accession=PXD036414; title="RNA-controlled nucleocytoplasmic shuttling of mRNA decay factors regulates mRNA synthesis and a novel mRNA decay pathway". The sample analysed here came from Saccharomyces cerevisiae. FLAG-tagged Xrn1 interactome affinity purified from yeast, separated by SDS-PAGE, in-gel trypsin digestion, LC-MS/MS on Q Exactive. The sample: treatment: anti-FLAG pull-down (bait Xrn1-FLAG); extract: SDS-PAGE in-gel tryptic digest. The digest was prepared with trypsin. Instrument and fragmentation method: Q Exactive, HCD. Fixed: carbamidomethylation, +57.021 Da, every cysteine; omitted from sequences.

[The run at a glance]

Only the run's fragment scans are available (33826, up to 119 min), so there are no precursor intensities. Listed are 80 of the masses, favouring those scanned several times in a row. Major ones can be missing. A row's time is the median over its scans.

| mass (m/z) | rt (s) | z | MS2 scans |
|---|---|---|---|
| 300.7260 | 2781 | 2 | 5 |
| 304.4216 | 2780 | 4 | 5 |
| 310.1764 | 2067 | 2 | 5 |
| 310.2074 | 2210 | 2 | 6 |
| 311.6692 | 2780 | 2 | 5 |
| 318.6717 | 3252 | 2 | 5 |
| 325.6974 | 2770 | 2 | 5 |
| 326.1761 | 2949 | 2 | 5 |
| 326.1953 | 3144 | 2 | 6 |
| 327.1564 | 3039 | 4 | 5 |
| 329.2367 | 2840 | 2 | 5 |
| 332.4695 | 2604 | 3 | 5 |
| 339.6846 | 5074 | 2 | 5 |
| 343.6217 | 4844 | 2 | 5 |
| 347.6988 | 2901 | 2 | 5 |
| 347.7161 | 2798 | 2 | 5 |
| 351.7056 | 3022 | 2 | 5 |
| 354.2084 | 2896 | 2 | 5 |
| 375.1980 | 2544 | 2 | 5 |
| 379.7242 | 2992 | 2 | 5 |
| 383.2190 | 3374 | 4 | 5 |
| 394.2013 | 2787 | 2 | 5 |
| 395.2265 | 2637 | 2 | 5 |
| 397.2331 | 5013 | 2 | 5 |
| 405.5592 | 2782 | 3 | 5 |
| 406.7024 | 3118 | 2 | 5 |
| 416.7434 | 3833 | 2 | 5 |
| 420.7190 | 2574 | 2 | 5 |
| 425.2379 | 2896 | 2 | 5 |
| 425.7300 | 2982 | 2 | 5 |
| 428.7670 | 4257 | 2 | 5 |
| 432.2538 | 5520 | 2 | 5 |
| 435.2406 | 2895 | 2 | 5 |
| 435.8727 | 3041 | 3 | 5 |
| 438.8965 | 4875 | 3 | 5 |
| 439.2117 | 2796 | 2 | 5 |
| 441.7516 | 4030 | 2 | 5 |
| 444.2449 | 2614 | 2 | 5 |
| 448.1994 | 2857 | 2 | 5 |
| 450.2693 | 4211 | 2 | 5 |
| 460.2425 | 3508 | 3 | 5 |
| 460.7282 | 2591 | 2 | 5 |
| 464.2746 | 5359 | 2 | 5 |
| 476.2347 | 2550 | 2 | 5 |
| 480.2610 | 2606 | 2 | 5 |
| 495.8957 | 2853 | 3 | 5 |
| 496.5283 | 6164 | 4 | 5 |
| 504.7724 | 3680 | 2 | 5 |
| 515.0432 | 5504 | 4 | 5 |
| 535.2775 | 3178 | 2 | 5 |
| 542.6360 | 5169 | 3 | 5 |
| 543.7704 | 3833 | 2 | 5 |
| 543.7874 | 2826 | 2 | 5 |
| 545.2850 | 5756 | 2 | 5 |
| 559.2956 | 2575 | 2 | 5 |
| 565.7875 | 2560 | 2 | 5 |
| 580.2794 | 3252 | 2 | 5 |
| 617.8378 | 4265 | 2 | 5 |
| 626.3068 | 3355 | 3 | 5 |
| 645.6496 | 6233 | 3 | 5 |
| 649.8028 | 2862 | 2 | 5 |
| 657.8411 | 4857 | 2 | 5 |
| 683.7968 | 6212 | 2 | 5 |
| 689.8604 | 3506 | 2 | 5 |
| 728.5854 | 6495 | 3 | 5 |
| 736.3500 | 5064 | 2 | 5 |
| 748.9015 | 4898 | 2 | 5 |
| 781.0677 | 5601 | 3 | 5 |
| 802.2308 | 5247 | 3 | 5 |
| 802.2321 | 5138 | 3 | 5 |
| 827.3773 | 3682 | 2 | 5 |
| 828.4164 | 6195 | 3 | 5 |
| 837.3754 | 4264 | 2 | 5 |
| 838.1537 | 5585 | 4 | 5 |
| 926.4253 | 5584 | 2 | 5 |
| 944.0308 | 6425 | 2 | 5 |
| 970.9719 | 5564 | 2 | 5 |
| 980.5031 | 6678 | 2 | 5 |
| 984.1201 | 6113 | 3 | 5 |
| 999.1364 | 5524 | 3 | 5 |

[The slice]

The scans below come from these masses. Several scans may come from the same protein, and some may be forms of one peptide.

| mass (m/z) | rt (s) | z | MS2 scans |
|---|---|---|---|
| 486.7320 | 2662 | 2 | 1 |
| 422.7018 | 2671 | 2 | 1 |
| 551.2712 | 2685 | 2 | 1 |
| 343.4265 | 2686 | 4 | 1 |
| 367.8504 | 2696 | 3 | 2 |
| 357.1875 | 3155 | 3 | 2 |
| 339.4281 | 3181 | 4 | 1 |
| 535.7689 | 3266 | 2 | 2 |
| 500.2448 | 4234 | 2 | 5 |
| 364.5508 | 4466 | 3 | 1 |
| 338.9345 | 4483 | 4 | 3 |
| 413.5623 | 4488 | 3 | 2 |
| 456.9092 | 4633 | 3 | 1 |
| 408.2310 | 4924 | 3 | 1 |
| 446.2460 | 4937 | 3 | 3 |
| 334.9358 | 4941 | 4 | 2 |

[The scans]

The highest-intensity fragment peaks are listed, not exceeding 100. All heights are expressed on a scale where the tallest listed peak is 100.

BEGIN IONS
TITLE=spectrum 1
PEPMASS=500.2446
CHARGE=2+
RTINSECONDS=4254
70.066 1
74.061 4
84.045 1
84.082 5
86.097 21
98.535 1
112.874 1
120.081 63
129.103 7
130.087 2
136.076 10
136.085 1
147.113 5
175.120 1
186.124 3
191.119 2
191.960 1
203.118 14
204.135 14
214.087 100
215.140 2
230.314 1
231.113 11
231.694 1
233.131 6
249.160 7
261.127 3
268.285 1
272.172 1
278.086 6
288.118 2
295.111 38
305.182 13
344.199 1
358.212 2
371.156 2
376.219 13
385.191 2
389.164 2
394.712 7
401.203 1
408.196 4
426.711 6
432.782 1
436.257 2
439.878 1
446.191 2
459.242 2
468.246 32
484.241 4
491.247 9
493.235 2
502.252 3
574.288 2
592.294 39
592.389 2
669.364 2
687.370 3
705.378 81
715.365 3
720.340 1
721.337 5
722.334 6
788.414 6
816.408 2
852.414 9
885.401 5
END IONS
Candidate: FM[Oxidation]ITDATGK
ID confidence: confident, 99%
Source protein: 5'-3' exoribonuclease 1 (XRN1, P22147)
Assigned peaks: 74.06 -> imm T, 84.08 -> imm K-NH3, 86.10 -> imm L/I, 120.08 -> imm F, 129.10 -> y1-H2O, 130.09 -> y1-NH3, 147.11 -> y1, 186.12 -> y2-H2O, 204.14 -> y2, 215.14 -> int(IT), 231.11 -> b2-CH4SO, 233.13 -> int(M[Oxidation]I-CO), 261.13 -> int(M[Oxidation]I), 288.12 -> int(TDA), 295.11 -> b2, 305.18 -> y3, 344.20 -> b3-CH4SO, 358.21 -> y4-H2O, 376.22 -> y4, 389.16 -> int(TDAT), 394.71 -> y8-CH4SO(2+), 401.20 -> int(ITDA), 408.20 -> b3, 426.71 -> y8(2+), 468.25 -> parent-CH4SO(2+), 491.25 -> y5, 574.29 -> y6-H2O, 592.29 -> y6, 687.37 -> y7-H2O, 705.38 -> y7, 788.41 -> y8-CH4SO, 852.41 -> y8

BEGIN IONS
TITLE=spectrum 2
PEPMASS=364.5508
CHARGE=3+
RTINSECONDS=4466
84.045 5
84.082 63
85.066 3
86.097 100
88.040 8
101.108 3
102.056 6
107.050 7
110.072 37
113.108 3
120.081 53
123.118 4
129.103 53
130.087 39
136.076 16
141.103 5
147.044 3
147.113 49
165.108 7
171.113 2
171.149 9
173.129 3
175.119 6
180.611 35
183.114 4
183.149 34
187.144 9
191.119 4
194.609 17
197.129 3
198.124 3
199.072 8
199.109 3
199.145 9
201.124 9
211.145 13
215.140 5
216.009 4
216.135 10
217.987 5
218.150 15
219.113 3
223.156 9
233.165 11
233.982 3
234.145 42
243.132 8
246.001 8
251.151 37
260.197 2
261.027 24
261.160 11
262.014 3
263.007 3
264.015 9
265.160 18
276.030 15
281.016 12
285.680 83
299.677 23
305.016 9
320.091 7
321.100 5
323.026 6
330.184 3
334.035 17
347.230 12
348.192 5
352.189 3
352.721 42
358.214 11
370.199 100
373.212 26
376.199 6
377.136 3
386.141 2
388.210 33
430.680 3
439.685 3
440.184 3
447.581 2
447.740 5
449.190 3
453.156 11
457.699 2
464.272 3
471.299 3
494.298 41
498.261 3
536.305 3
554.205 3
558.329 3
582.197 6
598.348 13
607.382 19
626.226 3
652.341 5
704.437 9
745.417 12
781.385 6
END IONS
Candidate: HLHPLFLSK
ID confidence: confident, 99%
Source protein: 5'-3' exoribonuclease 1 (XRN1, P22147)
Assigned peaks: 84.08 -> imm K-NH3, 86.10 -> imm L/I, 101.11 -> imm K, 110.07 -> imm H, 120.08 -> imm F, 129.10 -> y1-H2O, 130.09 -> y1-NH3, 147.11 -> y1, 173.13 -> int(LS-CO), 183.11 -> int(LS-H2O), 183.15 -> int(PL-CO), 194.61 -> b3(2+), 201.12 -> int(LS), 211.15 -> int(PL), 216.14 -> y2-H2O, 223.16 -> a2, 233.17 -> int(LF-CO), 234.15 -> y2, 243.13 -> b4(2+), 251.15 -> b2, 261.16 -> int(LF), 299.68 -> b5(2+), 330.18 -> int(FLS-H2O), 347.23 -> y3, 348.19 -> int(FLS), 352.72 -> y6(2+), 358.21 -> int(PLF), 370.20 -> b3-H2O, 373.21 -> b6(2+), 388.21 -> b3, 471.30 -> int(PLFL), 494.30 -> y4, 558.33 -> int(PLFLS), 598.35 -> b5, 607.38 -> y5, 704.44 -> y6, 745.42 -> b6

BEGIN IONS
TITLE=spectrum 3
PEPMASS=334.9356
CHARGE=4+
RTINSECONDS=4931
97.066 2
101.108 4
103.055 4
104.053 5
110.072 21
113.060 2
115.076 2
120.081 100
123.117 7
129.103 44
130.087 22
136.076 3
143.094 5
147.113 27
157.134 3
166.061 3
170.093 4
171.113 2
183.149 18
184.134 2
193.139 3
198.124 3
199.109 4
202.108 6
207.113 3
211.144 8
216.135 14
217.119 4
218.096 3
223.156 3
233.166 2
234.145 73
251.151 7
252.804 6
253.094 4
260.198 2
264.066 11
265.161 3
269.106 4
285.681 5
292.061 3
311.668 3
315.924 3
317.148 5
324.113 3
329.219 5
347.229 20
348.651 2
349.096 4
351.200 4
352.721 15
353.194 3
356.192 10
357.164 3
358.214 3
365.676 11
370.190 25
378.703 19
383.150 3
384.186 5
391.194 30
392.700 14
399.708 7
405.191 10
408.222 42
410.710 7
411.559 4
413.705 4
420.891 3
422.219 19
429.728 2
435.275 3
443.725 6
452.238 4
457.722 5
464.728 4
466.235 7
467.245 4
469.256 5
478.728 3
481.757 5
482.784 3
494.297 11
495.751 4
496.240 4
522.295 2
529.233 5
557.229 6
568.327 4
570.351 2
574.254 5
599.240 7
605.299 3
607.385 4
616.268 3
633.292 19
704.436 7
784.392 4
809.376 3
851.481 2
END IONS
Against scan 2, the neutral mass is about 245.08 Da heavier. Shared peaks include scan 2's y1, y2, y3, y4, y5, y6 and y6(2+). Shifted by that mass, divided by the ion's charge: scan 2's b3 to 633.29 (b5 here), b3(2+) to 317.15 (b5(2+) here), b4(2+) to 365.68 (b6(2+) here), b5(2+) to 422.22 (b7(2+) here), b6(2+) to 495.75 (b8(2+) here).
Candidate: NMHLHPLFLSK
ID confidence: confident, 99%
Source protein: 5'-3' exoribonuclease 1 (XRN1, P22147)
Assigned peaks: 101.11 -> imm K, 104.05 -> imm M, 110.07 -> imm H, 120.08 -> imm F, 129.10 -> y1-H2O, 130.09 -> y1-NH3, 147.11 -> y1, 183.15 -> int(PL-CO), 211.14 -> int(PL), 216.14 -> y2-H2O, 217.12 -> y2-NH3, 218.10 -> a2, 223.16 -> int(HL-CO), 234.15 -> y2, 251.15 -> int(HL), 269.11 -> int(MH), 317.15 -> b5(2+), 329.22 -> y3-H2O, 347.23 -> y3, 352.72 -> y6(2+), 357.16 -> b6-NH3(2+), 358.21 -> int(PLF), 365.68 -> b6(2+), 383.15 -> b3, 413.71 -> b7-NH3(2+), 422.22 -> b7(2+), 494.30 -> y4, 495.75 -> b8(2+), 605.30 -> a5, 607.39 -> y5, 616.27 -> b5-NH3, 633.29 -> b5, 704.44 -> y6

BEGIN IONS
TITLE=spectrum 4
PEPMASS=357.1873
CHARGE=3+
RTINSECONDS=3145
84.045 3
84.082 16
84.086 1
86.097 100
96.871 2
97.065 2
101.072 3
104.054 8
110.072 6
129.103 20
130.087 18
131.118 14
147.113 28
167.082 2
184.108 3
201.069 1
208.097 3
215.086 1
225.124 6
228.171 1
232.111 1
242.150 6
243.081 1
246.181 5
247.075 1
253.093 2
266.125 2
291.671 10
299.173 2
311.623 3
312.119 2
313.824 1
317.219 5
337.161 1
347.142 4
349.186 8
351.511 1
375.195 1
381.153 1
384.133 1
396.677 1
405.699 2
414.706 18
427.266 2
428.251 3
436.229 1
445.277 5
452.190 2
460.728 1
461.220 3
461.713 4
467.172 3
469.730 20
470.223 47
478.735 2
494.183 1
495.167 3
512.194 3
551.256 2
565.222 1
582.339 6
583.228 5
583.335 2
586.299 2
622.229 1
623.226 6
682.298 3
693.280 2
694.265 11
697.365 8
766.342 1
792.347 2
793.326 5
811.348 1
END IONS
Candidate: LQMDHQAVK
ID confidence: confident, 99%
Source protein: 5'-3' exoribonuclease 1 (XRN1, P22147)
Assigned peaks: 84.05 -> imm Q-NH3, 84.08 -> imm K-NH3, 86.10 -> imm L/I, 101.07 -> imm Q, 104.05 -> imm M, 110.07 -> imm H, 129.10 -> y1-H2O, 130.09 -> y1-NH3, 147.11 -> y1, 225.12 -> b2-NH3, 228.17 -> y2-H2O, 242.15 -> b2, 246.18 -> y2, 247.08 -> int(MD), 253.09 -> int(DH), 266.13 -> int(HQ), 291.67 -> y5(2+), 299.17 -> int(QAV), 317.22 -> y3, 337.16 -> int(HQA), 349.19 -> y6(2+), 351.51 -> parent-NH3(3+), 381.15 -> int(DHQ), 384.13 -> int(MDH), 405.70 -> y7-H2O(2+), 414.71 -> y7(2+), 427.27 -> y4-H2O, 428.25 -> y4-NH3, 436.23 -> int(HQAV), 445.28 -> y4, 452.19 -> int(DHQA), 469.73 -> y8-H2O(2+), 470.22 -> y8-NH3(2+), 478.74 -> y8(2+), 512.19 -> int(QMDH), 582.34 -> y5, 697.37 -> y6

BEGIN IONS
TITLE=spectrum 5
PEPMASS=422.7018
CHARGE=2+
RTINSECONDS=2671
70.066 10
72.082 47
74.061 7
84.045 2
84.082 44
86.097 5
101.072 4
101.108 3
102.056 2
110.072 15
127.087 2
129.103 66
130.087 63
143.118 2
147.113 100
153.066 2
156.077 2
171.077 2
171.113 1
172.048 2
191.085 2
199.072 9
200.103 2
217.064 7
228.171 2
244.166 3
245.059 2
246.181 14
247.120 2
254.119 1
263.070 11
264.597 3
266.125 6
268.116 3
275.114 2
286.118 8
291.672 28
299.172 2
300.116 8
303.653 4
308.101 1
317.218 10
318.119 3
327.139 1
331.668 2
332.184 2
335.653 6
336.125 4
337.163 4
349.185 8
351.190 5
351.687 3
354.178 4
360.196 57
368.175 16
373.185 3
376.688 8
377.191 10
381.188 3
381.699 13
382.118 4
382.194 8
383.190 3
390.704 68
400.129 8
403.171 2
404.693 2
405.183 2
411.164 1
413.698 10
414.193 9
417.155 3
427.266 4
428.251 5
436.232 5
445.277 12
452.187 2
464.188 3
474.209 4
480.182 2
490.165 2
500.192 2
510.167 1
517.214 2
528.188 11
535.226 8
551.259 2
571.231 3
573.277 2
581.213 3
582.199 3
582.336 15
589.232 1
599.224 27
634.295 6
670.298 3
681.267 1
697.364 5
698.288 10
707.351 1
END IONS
Compared with scan 4, the neutral mass is about 225.15 Da lighter. The peaks in common include that scan's y1, y2, y3, y4, y5, y5(2+), y6 and y6(2+).
Candidate: M[Oxidation]DHQAVK
ID confidence: confident, 99%
Source protein: 5'-3' exoribonuclease 1 (XRN1, P22147)
Assigned peaks: 72.08 -> imm V, 84.05 -> imm Q-NH3, 84.08 -> imm K-NH3, 101.07 -> imm Q, 101.11 -> imm K, 110.07 -> imm H, 129.10 -> y1-H2O, 130.09 -> y1-NH3, 143.12 -> int(AV-CO), 147.11 -> y1, 171.11 -> int(AV), 199.07 -> b2-CH4SO, 200.10 -> int(QA), 228.17 -> y2-H2O, 245.06 -> b2-H2O, 246.18 -> y2, 263.07 -> b2, 264.60 -> b4(2+), 266.13 -> int(HQ), 291.67 -> y5(2+), 299.17 -> int(QAV), 300.12 -> b5(2+), 317.22 -> y3, 337.16 -> int(HQA), 349.19 -> y6(2+), 382.12 -> b3-H2O, 390.70 -> parent-CH4SO(2+), 400.13 -> b3, 413.70 -> parent-H2O(2+), 414.19 -> parent-NH3(2+), 427.27 -> y4-H2O, 428.25 -> y4-NH3, 436.23 -> int(HQAV), 445.28 -> y4, 452.19 -> int(DHQA), 464.19 -> b4-CH4SO, 500.19 -> a4, 528.19 -> b4, 535.23 -> b5-CH4SO, 571.23 -> a5, 581.21 -> b5-H2O, 582.20 -> b5-NH3, 582.34 -> y5, 599.22 -> b5, 634.30 -> b6-CH4SO, 670.30 -> a6, 681.27 -> b6-NH3, 697.36 -> y6, 698.29 -> b6

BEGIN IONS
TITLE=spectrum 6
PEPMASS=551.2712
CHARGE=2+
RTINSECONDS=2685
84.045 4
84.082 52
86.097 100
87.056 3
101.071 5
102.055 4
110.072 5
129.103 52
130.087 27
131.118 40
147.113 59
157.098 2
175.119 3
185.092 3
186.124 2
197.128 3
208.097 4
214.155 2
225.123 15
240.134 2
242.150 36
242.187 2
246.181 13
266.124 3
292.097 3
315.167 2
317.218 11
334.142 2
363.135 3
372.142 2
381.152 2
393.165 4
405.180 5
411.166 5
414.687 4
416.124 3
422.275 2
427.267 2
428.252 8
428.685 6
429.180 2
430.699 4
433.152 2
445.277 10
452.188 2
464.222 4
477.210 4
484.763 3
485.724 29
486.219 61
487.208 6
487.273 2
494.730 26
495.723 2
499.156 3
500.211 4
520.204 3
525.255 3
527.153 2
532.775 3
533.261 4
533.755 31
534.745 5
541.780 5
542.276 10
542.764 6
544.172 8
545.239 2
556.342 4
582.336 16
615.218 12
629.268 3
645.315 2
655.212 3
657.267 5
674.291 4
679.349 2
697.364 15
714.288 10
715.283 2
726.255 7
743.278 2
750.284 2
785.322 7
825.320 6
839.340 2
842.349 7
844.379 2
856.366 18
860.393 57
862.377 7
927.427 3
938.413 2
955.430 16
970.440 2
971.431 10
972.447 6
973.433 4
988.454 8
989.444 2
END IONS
Relative to scan 4, the neutral mass is about 31.99 Da heavier. Recurring here: that scan's b2, y1, y2, y3, y4, y5 and y6. Moved by the same mass, divided by the ion's charge: scan 4's y7(2+) to 430.70, y8(2+) to 494.73.
Candidate: LQM[Dioxidation]DHQAVK
ID confidence: fairly confident, 90%
Source protein: 5'-3' exoribonuclease 1 (XRN1, P22147)
Assigned peaks: 84.05 -> imm Q-NH3, 84.08 -> imm K-NH3, 86.10 -> imm L/I, 101.07 -> imm Q, 110.07 -> imm H, 129.10 -> y1-H2O, 130.09 -> y1-NH3, 147.11 -> y1, 214.16 -> a2, 225.12 -> b2-NH3, 242.15 -> b2, 246.18 -> y2, 266.12 -> int(HQ), 292.10 -> int(QM[Dioxidation]), 317.22 -> y3, 381.15 -> int(DHQ), 393.17 -> b6(2+), 405.18 -> b3, 416.12 -> int(M[Dioxidation]DH), 427.27 -> y4-H2O, 428.25 -> y4-NH3, 428.69 -> b7(2+), 430.70 -> y7(2+), 445.28 -> y4, 452.19 -> int(DHQA), 485.72 -> y8-H2O(2+), 486.22 -> y8-NH3(2+), 494.73 -> y8(2+), 520.20 -> b4, 542.76 -> parent-NH3(2+), 582.34 -> y5, 629.27 -> a5, 657.27 -> b5, 679.35 -> y6-H2O, 697.36 -> y6, 785.32 -> b6, 839.34 -> b7-NH3, 856.37 -> b7, 860.39 -> y7, 955.43 -> b8, 970.44 -> y8-H2O, 971.43 -> y8-NH3, 988.45 -> y8

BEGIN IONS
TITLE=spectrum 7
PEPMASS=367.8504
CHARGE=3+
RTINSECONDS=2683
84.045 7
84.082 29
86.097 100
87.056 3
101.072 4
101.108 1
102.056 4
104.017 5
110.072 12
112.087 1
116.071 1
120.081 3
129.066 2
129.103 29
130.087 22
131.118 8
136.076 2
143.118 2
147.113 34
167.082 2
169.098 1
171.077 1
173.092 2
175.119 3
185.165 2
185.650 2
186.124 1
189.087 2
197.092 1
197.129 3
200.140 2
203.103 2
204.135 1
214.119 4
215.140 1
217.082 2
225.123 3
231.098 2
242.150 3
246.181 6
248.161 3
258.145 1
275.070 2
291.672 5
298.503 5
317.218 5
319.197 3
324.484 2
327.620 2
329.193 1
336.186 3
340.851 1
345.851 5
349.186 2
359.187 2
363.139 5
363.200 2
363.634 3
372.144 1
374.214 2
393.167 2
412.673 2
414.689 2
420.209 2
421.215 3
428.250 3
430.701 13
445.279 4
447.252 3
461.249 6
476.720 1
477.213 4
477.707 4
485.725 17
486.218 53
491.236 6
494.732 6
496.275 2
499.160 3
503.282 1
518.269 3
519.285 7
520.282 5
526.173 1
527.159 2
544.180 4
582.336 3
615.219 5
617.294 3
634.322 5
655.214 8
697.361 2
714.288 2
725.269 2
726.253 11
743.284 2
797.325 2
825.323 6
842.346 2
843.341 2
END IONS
The same neutral mass as scan 6, in a different charge state and at about the same time. Recurring here: that scan's y1, y2, y3, y4, y5, y6, y7(2+) and y8(2+).
Candidate: LQM[Dioxidation]DHQAVK
ID confidence: fairly confident, 90%
Source protein: 5'-3' exoribonuclease 1 (XRN1, P22147)
Assigned peaks: 84.05 -> imm Q-NH3, 84.08 -> imm K-NH3, 86.10 -> imm L/I, 101.07 -> imm Q, 101.11 -> imm K, 110.07 -> imm H, 129.10 -> y1-H2O, 130.09 -> y1-NH3, 147.11 -> y1, 225.12 -> b2-NH3, 242.15 -> b2, 246.18 -> y2, 291.67 -> y5(2+), 317.22 -> y3, 349.19 -> y6(2+), 393.17 -> b6(2+), 428.25 -> y4-NH3, 430.70 -> y7(2+), 445.28 -> y4, 485.73 -> y8-H2O(2+), 486.22 -> y8-NH3(2+), 494.73 -> y8(2+), 544.18 -> int(QM[Dioxidation]DH), 582.34 -> y5, 697.36 -> y6

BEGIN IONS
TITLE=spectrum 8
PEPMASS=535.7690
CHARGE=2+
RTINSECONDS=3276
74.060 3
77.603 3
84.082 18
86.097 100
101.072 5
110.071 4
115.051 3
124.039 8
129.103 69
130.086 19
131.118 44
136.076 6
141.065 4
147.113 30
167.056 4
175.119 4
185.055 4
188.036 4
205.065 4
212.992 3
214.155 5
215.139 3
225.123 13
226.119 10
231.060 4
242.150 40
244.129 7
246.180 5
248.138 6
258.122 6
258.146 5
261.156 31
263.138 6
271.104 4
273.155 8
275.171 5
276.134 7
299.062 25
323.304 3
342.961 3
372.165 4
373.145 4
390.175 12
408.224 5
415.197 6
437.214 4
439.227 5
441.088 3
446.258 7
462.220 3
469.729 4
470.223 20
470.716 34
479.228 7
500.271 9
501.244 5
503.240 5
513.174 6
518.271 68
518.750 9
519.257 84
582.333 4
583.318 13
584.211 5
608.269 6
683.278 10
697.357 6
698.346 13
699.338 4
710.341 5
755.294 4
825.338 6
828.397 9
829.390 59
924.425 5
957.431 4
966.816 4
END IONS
Against scan 4, this peptide measures about 0.98 Da heavier. The peaks in common include scan 4's b2, y1 and y2. Shifted by that mass, divided by the ion's charge: that scan's y4 to 446.26, y5 to 583.32, y6 to 698.35, y7(2+) to 415.20, y8(2+) to 479.23.
Candidate: LQMDHQ[Deamidated]AVK
ID confidence: confident, 98%
Source protein: 5'-3' exoribonuclease 1 (XRN1, P22147)
Assigned peaks: 84.08 -> imm K-NH3, 86.10 -> imm L/I, 101.07 -> imm Q, 110.07 -> imm H, 129.10 -> y1-H2O, 130.09 -> y1-NH3, 147.11 -> y1, 214.16 -> a2, 225.12 -> b2-NH3, 242.15 -> b2, 246.18 -> y2, 415.20 -> y7(2+), 437.21 -> int(HQ[Deamidated]AV), 446.26 -> y4, 470.22 -> y8-H2O(2+), 470.72 -> y8-NH3(2+), 479.23 -> y8(2+), 513.17 -> int(MDHQ[Deamidated]), 583.32 -> y5, 698.35 -> y6, 829.39 -> y7, 924.43 -> b8, 957.43 -> y8

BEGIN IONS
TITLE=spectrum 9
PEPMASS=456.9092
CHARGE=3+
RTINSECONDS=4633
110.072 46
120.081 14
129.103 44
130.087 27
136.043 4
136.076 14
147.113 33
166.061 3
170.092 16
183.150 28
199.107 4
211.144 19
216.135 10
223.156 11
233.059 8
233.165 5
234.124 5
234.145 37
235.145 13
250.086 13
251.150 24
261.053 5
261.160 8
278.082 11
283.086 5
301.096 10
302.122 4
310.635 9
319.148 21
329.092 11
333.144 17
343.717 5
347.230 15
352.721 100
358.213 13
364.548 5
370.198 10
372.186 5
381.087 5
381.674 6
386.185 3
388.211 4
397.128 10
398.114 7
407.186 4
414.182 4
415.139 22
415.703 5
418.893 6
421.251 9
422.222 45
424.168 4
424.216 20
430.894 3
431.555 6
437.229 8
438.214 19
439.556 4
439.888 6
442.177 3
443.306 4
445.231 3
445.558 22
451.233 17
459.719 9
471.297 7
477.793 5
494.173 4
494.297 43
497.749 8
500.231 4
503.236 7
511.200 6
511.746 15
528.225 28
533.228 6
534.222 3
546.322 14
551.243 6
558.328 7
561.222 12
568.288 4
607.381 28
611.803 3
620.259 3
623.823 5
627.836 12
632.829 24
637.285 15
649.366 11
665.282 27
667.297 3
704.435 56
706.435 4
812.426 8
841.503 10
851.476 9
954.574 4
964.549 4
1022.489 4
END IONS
Compared with scan 3, the neutral mass is about 31.99 Da heavier. Shared peaks include scan 3's y1, y2, y3, y4, y5, y6 and y6(2+). Moved by the same mass, divided by the ion's charge: that scan's b3 to 415.14, b5 to 665.28, b5(2+) to 333.14, b6(2+) to 381.67, b7(2+) to 438.21.
Candidate: NM[Dioxidation]HLHPLFLSK
ID confidence: fairly confident, 90%
Source protein: 5'-3' exoribonuclease 1 (XRN1, P22147)
Assigned peaks: 110.07 -> imm H, 120.08 -> imm F, 129.10 -> y1-H2O, 130.09 -> y1-NH3, 147.11 -> y1, 183.15 -> int(PL-CO), 211.14 -> int(PL), 216.14 -> y2-H2O, 223.16 -> int(HL-CO), 233.17 -> int(LF-CO), 234.15 -> y2, 250.09 -> a2, 251.15 -> int(HL), 261.05 -> b2-NH3, 261.16 -> int(LF), 278.08 -> b2, 301.10 -> int(M[Dioxidation]H), 333.14 -> b5(2+), 343.72 -> y6-H2O(2+), 347.23 -> y3, 352.72 -> y6(2+), 358.21 -> int(PLF), 364.55 -> y9(3+), 381.67 -> b6(2+), 388.21 -> int(HLH), 397.13 -> b3-H2O, 398.11 -> b3-NH3, 414.18 -> int(M[Dioxidation]HL), 415.14 -> b3, 418.89 -> y10(3+), 421.25 -> y7(2+), 438.21 -> b7(2+), 451.23 -> parent-NH3(3+), 471.30 -> int(PLFL), 477.79 -> y8(2+), 494.30 -> y4, 500.23 -> a4, 503.24 -> b8-NH3(2+), 511.20 -> b4-NH3, 511.75 -> b8(2+), 528.23 -> b4, 546.32 -> y9(2+), 551.24 -> int(M[Dioxidation]HLH), 558.33 -> int(PLFLS), 568.29 -> b9(2+), 607.38 -> y5, 611.80 -> b10(2+), 627.84 -> y10(2+), 637.29 -> a5, 665.28 -> b5, 704.44 -> y6, 841.50 -> y7, 954.57 -> y8, 1022.49 -> b8

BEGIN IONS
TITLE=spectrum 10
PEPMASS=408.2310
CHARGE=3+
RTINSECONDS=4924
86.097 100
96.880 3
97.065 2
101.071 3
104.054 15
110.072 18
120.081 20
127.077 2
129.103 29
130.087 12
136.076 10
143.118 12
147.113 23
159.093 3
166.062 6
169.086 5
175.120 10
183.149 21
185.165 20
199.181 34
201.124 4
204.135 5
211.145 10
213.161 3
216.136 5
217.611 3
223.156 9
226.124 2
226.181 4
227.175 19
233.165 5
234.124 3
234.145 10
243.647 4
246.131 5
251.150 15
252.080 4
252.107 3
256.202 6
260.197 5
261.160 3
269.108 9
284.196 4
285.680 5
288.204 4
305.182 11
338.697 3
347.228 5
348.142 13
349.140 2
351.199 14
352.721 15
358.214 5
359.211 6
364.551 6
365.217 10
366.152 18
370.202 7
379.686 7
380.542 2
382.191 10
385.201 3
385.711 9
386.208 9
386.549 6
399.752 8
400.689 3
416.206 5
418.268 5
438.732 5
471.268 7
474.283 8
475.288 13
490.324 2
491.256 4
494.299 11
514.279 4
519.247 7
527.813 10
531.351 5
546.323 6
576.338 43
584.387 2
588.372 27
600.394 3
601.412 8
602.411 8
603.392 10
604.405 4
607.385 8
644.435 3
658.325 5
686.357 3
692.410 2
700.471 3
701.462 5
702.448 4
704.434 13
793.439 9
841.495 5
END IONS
Compared with scan 3, the neutral mass is about 114.04 Da lighter. Recurring here: scan 3's y1, y2, y3, y4, y5, y6 and y6(2+). Shifted by that mass, divided by the ion's charge: scan 3's b3 to 269.11 (b2 here), b5 to 519.25 (b4 here), b8(2+) to 438.73 (b7(2+) here).
Candidate: MHLHPLFLSK
ID confidence: confident, 99%
Source protein: 5'-3' exoribonuclease 1 (XRN1, P22147)
Assigned peaks: 86.10 -> imm L/I, 104.05 -> imm M, 110.07 -> imm H, 120.08 -> imm F, 129.10 -> y1-H2O, 130.09 -> y1-NH3, 147.11 -> y1, 216.14 -> y2-H2O, 234.15 -> y2, 269.11 -> b2, 347.23 -> y3, 352.72 -> y6(2+), 358.21 -> int(PLF), 364.55 -> y9(3+), 382.19 -> b3, 438.73 -> b7(2+), 491.26 -> a4, 494.30 -> y4, 519.25 -> b4, 546.32 -> y9(2+), 607.39 -> y5, 704.43 -> y6, 841.50 -> y7

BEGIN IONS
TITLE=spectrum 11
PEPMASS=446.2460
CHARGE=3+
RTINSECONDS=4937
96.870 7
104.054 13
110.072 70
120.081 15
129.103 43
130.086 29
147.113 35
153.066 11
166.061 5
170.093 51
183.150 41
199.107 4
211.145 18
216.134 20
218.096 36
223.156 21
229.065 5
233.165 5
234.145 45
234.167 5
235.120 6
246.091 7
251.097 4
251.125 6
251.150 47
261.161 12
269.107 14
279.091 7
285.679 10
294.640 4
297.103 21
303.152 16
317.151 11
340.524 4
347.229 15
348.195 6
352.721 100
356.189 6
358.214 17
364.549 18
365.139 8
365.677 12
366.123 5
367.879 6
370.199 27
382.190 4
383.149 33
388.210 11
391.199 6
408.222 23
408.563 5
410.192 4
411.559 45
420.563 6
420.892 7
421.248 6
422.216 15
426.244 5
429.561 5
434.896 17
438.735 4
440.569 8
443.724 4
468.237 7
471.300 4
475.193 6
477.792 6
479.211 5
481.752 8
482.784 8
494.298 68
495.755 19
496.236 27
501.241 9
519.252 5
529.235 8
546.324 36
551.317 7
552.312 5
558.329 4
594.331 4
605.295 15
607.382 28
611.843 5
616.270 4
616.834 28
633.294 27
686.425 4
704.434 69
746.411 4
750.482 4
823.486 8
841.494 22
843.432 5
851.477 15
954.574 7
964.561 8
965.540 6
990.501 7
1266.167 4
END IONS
The same neutral mass as scan 3, in a different charge state and at about the same time. Recurring here: that scan's b8(2+), y1, y2, y3, y4, y5, y6 and y6(2+).
Candidate: NMHLHPLFLSK
ID confidence: confident, 99%
Source protein: 5'-3' exoribonuclease 1 (XRN1, P22147)
Assigned peaks: 104.05 -> imm M, 110.07 -> imm H, 120.08 -> imm F, 129.10 -> y1-H2O, 130.09 -> y1-NH3, 147.11 -> y1, 183.15 -> int(PL-CO), 211.15 -> int(PL), 216.13 -> y2-H2O, 218.10 -> a2, 223.16 -> int(HL-CO), 229.07 -> b2-NH3, 233.17 -> int(LF-CO), 234.15 -> y2, 235.12 -> int(HP), 246.09 -> b2, 251.15 -> int(HL), 261.16 -> int(LF), 269.11 -> int(MH), 317.15 -> b5(2+), 347.23 -> y3, 348.20 -> int(FLS), 352.72 -> y6(2+), 358.21 -> int(PLF), 364.55 -> y9(3+), 365.14 -> b3-H2O, 365.68 -> b6(2+), 366.12 -> b3-NH3, 382.19 -> int(MHL), 383.15 -> b3, 388.21 -> int(HLH), 421.25 -> y7(2+), 422.22 -> b7(2+), 440.57 -> parent-NH3(3+), 468.24 -> a4, 471.30 -> int(PLFL), 477.79 -> y8(2+), 479.21 -> b4-NH3, 494.30 -> y4, 495.76 -> b8(2+), 496.24 -> b4, 519.25 -> int(MHLH), 546.32 -> y9(2+), 558.33 -> int(PLFLS), 605.30 -> a5, 607.38 -> y5, 611.84 -> y10(2+), 616.27 -> b5-NH3, 633.29 -> b5, 686.43 -> y6-H2O, 704.43 -> y6, 823.49 -> y7-H2O, 841.49 -> y7, 843.43 -> b7, 954.57 -> y8, 990.50 -> b8

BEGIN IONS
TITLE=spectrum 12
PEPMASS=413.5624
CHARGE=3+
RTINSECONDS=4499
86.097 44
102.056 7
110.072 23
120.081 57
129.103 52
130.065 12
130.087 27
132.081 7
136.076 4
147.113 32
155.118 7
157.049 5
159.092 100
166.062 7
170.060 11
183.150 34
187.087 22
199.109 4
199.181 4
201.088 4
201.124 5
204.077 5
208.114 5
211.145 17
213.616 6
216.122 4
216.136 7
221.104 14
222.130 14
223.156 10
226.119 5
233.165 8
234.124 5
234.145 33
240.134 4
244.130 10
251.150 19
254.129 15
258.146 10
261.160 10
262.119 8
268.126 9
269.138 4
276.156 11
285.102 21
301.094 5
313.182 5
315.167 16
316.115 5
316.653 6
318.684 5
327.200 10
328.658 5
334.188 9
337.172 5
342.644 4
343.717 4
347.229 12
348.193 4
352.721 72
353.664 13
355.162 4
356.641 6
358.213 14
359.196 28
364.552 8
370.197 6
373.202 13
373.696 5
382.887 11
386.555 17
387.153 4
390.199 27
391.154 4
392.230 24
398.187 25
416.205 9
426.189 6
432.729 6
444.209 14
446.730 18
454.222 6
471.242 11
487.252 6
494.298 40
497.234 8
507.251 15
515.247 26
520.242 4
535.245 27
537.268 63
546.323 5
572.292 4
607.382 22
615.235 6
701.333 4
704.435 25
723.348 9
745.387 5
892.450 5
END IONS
Against scan 10, this peptide measures about 15.99 Da heavier. Recurring here: scan 10's y2, y3, y4, y5, y6, y6(2+), y9(2+) and y9(3+). Moved by the same mass, divided by the ion's charge: scan 10's b2 to 285.10, b3 to 398.19, b4 to 535.25, b7(2+) to 446.73.
Candidate: M[Oxidation]HLHPLFLSK
ID confidence: confident, 99%
Source protein: 5'-3' exoribonuclease 1 (XRN1, P22147)
Assigned peaks: 86.10 -> imm L/I, 110.07 -> imm H, 120.08 -> imm F, 129.10 -> y1-H2O, 130.09 -> y1-NH3, 147.11 -> y1, 216.14 -> y2-H2O, 221.10 -> b2-CH4SO, 234.15 -> y2, 268.13 -> b4(2+), 285.10 -> b2, 316.65 -> b5(2+), 334.19 -> b3-CH4SO, 343.72 -> y6-H2O(2+), 347.23 -> y3, 348.19 -> int(FLS), 352.72 -> y6(2+), 358.21 -> int(PLF), 364.55 -> y9(3+), 392.23 -> parent-CH4SO(3+), 398.19 -> b3, 446.73 -> b7(2+), 494.30 -> y4, 507.25 -> a4, 535.25 -> b4, 546.32 -> y9(2+), 607.38 -> y5, 704.44 -> y6, 745.39 -> b6, 892.45 -> b7

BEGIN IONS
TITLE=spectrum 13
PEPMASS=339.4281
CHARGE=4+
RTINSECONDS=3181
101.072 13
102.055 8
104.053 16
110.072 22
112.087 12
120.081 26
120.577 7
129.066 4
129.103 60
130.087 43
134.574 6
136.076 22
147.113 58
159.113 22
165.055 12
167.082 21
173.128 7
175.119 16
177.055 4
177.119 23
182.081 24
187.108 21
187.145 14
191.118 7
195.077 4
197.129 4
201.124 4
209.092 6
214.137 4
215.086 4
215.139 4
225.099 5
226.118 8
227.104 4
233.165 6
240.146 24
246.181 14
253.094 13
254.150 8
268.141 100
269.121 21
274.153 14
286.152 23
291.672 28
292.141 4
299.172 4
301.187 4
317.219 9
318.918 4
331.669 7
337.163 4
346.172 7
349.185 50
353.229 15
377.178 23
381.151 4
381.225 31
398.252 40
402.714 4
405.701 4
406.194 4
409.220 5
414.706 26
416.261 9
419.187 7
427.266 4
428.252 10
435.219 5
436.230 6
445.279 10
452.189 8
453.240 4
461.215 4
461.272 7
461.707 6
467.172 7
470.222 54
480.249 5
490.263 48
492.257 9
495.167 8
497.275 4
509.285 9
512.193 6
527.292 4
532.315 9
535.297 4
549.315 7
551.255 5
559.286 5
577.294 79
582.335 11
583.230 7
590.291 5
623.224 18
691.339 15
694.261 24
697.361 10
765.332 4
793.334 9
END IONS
Compared with scan 4, the neutral mass is about 285.14 Da heavier. Shared peaks include that scan's y2, y3, y4, y5, y5(2+), y6, y6(2+) and y7(2+). Shifted by that mass: that scan's b2 to 527.29 (b4 here).
Candidate: ERLQMDHQAVK
ID confidence: confident, 99%
Source protein: 5'-3' exoribonuclease 1 (XRN1, P22147)
Assigned peaks: 101.07 -> imm Q, 102.06 -> a1, 104.05 -> imm M, 110.07 -> imm H, 112.09 -> imm R-NH3, 129.10 -> y1-H2O, 130.09 -> y1-NH3, 134.57 -> b2-H2O(2+), 147.11 -> y1, 159.11 -> y3(2+), 191.12 -> b3-H2O(2+), 225.10 -> int(DH-CO), 246.18 -> y2, 253.09 -> int(DH), 268.14 -> b2-H2O, 286.15 -> b2, 291.67 -> y5(2+), 299.17 -> int(QAV), 317.22 -> y3, 337.16 -> int(HQA), 349.19 -> y6(2+), 381.15 -> int(DHQ), 381.23 -> b3-H2O, 398.25 -> int(RLQ), 405.70 -> y7-H2O(2+), 406.19 -> y7-NH3(2+), 409.22 -> y10(3+), 414.71 -> y7(2+), 427.27 -> y4-H2O, 428.25 -> y4-NH3, 436.23 -> int(HQAV), 445.28 -> y4, 452.19 -> int(DHQA), 470.22 -> y8-NH3(2+), 509.29 -> b4-H2O, 512.19 -> int(QMDH), 527.29 -> b4, 582.34 -> y5, 697.36 -> y6

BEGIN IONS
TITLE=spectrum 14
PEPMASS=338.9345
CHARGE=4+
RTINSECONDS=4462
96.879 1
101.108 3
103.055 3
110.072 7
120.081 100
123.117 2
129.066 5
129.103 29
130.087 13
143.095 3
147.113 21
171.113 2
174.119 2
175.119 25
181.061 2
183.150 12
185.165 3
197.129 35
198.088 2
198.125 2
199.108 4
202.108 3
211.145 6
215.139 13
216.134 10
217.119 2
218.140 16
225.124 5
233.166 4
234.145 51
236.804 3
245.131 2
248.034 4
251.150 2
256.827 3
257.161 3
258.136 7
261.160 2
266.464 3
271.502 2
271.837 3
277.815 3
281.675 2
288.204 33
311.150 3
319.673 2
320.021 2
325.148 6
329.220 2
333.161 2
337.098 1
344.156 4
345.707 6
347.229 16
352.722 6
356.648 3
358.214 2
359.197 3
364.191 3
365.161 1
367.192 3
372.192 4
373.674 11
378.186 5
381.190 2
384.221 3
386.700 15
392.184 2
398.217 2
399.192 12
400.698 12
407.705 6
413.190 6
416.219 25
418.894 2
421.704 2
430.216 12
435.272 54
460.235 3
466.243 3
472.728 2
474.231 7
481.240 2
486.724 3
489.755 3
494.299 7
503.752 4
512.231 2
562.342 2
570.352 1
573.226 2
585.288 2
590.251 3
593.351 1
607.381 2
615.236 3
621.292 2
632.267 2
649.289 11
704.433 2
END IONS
Compared with scan 11, this peptide measures about 15.99 Da heavier. Shared peaks include scan 11's y1, y2, y3, y4, y5, y6 and y6(2+). Shifted by that mass, divided by the ion's charge: scan 11's b4 to 512.23, b5 to 649.29, b5(2+) to 325.15, b6(2+) to 373.67, b7(2+) to 430.22.
Candidate: NM[Oxidation]HLHPLFLSK
ID confidence: confident, 98%
Source protein: 5'-3' exoribonuclease 1 (XRN1, P22147)
Assigned peaks: 101.11 -> imm K, 110.07 -> imm H, 120.08 -> imm F, 129.10 -> y1-H2O, 130.09 -> y1-NH3, 147.11 -> y1, 174.12 -> y3(2+), 198.09 -> b2-CH4SO, 216.13 -> y2-H2O, 217.12 -> y2-NH3, 234.15 -> y2, 325.15 -> b5(2+), 329.22 -> y3-H2O, 347.23 -> y3, 352.72 -> y6(2+), 358.21 -> int(PLF), 365.16 -> b6-NH3(2+), 373.67 -> b6(2+), 421.70 -> b7-NH3(2+), 430.22 -> b7(2+), 494.30 -> y4, 503.75 -> b8(2+), 512.23 -> b4, 585.29 -> b5-CH4SO, 607.38 -> y5, 621.29 -> a5, 632.27 -> b5-NH3, 649.29 -> b5, 704.43 -> y6

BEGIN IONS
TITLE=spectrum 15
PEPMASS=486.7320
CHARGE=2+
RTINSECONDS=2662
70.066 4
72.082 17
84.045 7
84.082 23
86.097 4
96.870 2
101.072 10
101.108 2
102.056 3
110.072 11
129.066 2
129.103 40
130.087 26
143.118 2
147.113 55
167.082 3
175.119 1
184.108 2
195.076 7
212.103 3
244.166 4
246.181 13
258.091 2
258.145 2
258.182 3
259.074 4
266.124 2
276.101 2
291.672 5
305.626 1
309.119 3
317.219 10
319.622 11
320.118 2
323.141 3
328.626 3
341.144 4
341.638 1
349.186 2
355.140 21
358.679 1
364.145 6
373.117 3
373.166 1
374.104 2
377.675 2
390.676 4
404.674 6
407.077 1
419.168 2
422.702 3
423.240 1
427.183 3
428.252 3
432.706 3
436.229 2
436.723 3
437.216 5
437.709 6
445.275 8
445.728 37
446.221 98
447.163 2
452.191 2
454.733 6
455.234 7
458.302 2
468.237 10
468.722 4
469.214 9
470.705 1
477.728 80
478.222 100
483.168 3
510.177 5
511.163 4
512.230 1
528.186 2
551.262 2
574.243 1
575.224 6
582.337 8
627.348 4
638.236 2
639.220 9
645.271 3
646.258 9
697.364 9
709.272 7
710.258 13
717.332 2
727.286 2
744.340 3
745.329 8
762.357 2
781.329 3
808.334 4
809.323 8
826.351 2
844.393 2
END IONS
Relative to scan 5, this peptide measures about 128.06 Da heavier. The peaks in common include that scan's y1, y2, y3, y4, y5, y5(2+), y6 and y6(2+). Shifted by that mass, divided by the ion's charge: that scan's b3 to 528.19 (b4 here), b4(2+) to 328.63 (b5(2+) here), b5 to 727.29 (b6 here), b5(2+) to 364.15 (b6(2+) here), b6 to 826.35 (b7 here).
Candidate: QM[Oxidation]DHQAVK
ID confidence: confident, 99%
Source protein: 5'-3' exoribonuclease 1 (XRN1, P22147)
Assigned peaks: 72.08 -> imm V, 84.05 -> imm Q-NH3, 84.08 -> imm K-NH3, 101.07 -> a1, 101.11 -> imm K, 110.07 -> imm H, 129.10 -> y1-H2O, 130.09 -> y1-NH3, 147.11 -> y1, 212.10 -> b2-CH4SO, 246.18 -> y2, 258.09 -> b2-H2O, 259.07 -> b2-NH3, 266.12 -> int(HQ), 276.10 -> b2, 291.67 -> y5(2+), 317.22 -> y3, 319.62 -> b5-H2O(2+), 320.12 -> b5-NH3(2+), 328.63 -> b5(2+), 349.19 -> y6(2+), 355.14 -> b6-H2O(2+), 364.15 -> b6(2+), 373.12 -> b3-H2O, 374.10 -> b3-NH3, 404.67 -> b7-H2O(2+), 422.70 -> y7(2+), 428.25 -> y4-NH3, 436.23 -> int(HQAV), 445.28 -> y4, 452.19 -> int(DHQA), 454.73 -> parent-CH4SO(2+), 477.73 -> parent-H2O(2+), 478.22 -> parent-NH3(2+), 510.18 -> b4-H2O, 511.16 -> b4-NH3, 528.19 -> b4, 582.34 -> y5, 638.24 -> b5-H2O, 639.22 -> b5-NH3, 697.36 -> y6, 709.27 -> b6-H2O, 710.26 -> b6-NH3, 727.29 -> b6, 762.36 -> b7-CH4SO, 808.33 -> b7-H2O, 809.32 -> b7-NH3, 826.35 -> b7, 844.39 -> y7

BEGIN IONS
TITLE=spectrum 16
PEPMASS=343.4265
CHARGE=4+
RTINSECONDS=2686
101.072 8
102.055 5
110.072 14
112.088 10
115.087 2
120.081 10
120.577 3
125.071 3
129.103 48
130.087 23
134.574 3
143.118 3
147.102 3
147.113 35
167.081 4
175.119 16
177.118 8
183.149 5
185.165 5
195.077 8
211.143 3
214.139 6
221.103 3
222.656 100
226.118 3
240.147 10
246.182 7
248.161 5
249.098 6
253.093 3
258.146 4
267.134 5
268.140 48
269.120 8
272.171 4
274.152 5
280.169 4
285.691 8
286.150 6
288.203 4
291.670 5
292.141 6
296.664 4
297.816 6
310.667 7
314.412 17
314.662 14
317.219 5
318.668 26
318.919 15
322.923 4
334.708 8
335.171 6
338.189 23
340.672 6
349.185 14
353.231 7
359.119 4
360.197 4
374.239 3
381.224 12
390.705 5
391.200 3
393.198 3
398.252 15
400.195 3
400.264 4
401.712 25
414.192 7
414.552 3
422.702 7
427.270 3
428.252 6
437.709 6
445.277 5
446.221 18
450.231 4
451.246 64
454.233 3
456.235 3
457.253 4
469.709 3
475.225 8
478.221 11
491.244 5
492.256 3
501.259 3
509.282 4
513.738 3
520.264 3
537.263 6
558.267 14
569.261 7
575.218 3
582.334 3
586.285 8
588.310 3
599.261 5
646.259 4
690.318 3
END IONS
Relative to scan 13, this peptide measures about 15.99 Da heavier. The peaks in common include that scan's b2, y1, y2, y3, y4, y5, y5(2+) and y6(2+). Shifted by that mass, divided by the ion's charge: that scan's y7(2+) to 422.70, y10(3+) to 414.55.
Candidate: ERLQM[Oxidation]DHQAVK
ID confidence: confident, 99%
Source protein: 5'-3' exoribonuclease 1 (XRN1, P22147)
Assigned peaks: 101.07 -> imm Q, 102.06 -> a1, 110.07 -> imm H, 112.09 -> imm R-NH3, 129.10 -> y1-H2O, 130.09 -> y1-NH3, 134.57 -> b2-H2O(2+), 147.11 -> y1, 246.18 -> y2, 268.14 -> b2-H2O, 286.15 -> b2, 291.67 -> y5(2+), 317.22 -> y3, 340.67 -> y6-NH3(2+), 349.19 -> y6(2+), 381.22 -> b3-H2O, 390.71 -> y7-CH4SO(2+), 398.25 -> int(RLQ), 414.19 -> y7-NH3(2+), 414.55 -> y10(3+), 422.70 -> y7(2+), 428.25 -> y4-NH3, 445.28 -> y4, 478.22 -> y8-NH3(2+), 509.28 -> b4-H2O, 582.33 -> y5

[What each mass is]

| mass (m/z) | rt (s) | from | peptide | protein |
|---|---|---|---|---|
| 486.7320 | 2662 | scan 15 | QM[Oxidation]DHQAVK | XRN1 |
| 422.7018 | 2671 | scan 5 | M[Oxidation]DHQAVK | XRN1 |
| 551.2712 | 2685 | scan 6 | LQM[Dioxidation]DHQAVK | XRN1 |
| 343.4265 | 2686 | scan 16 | ERLQM[Oxidation]DHQAVK | XRN1 |
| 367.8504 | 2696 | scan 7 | LQM[Dioxidation]DHQAVK | XRN1 |
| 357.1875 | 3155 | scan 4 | LQMDHQAVK | XRN1 |
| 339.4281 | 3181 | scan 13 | ERLQMDHQAVK | XRN1 |
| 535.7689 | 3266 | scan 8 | LQMDHQ[Deamidated]AVK | XRN1 |
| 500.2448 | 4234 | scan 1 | FM[Oxidation]ITDATGK | XRN1 |
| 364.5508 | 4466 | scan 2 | HLHPLFLSK | XRN1 |
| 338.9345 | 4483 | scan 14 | NM[Oxidation]HLHPLFLSK | XRN1 |
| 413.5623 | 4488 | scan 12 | M[Oxidation]HLHPLFLSK | XRN1 |
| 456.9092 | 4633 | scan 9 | NM[Dioxidation]HLHPLFLSK | XRN1 |
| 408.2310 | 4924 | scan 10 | MHLHPLFLSK | XRN1 |
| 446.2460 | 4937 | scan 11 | NMHLHPLFLSK | XRN1 |
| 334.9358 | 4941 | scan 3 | NMHLHPLFLSK | XRN1 |

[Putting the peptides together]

- Scans 1, 2, 3, 4, 5, 6, 7, 8, 9, 10, 11, 12, 13, 14, 15 and 16: 8 peptides of 5'-3' exoribonuclease 1 (XRN1, P22147). These scans cover residues 970-980, 990-1000 and 1005-1013 of its 1528 residues.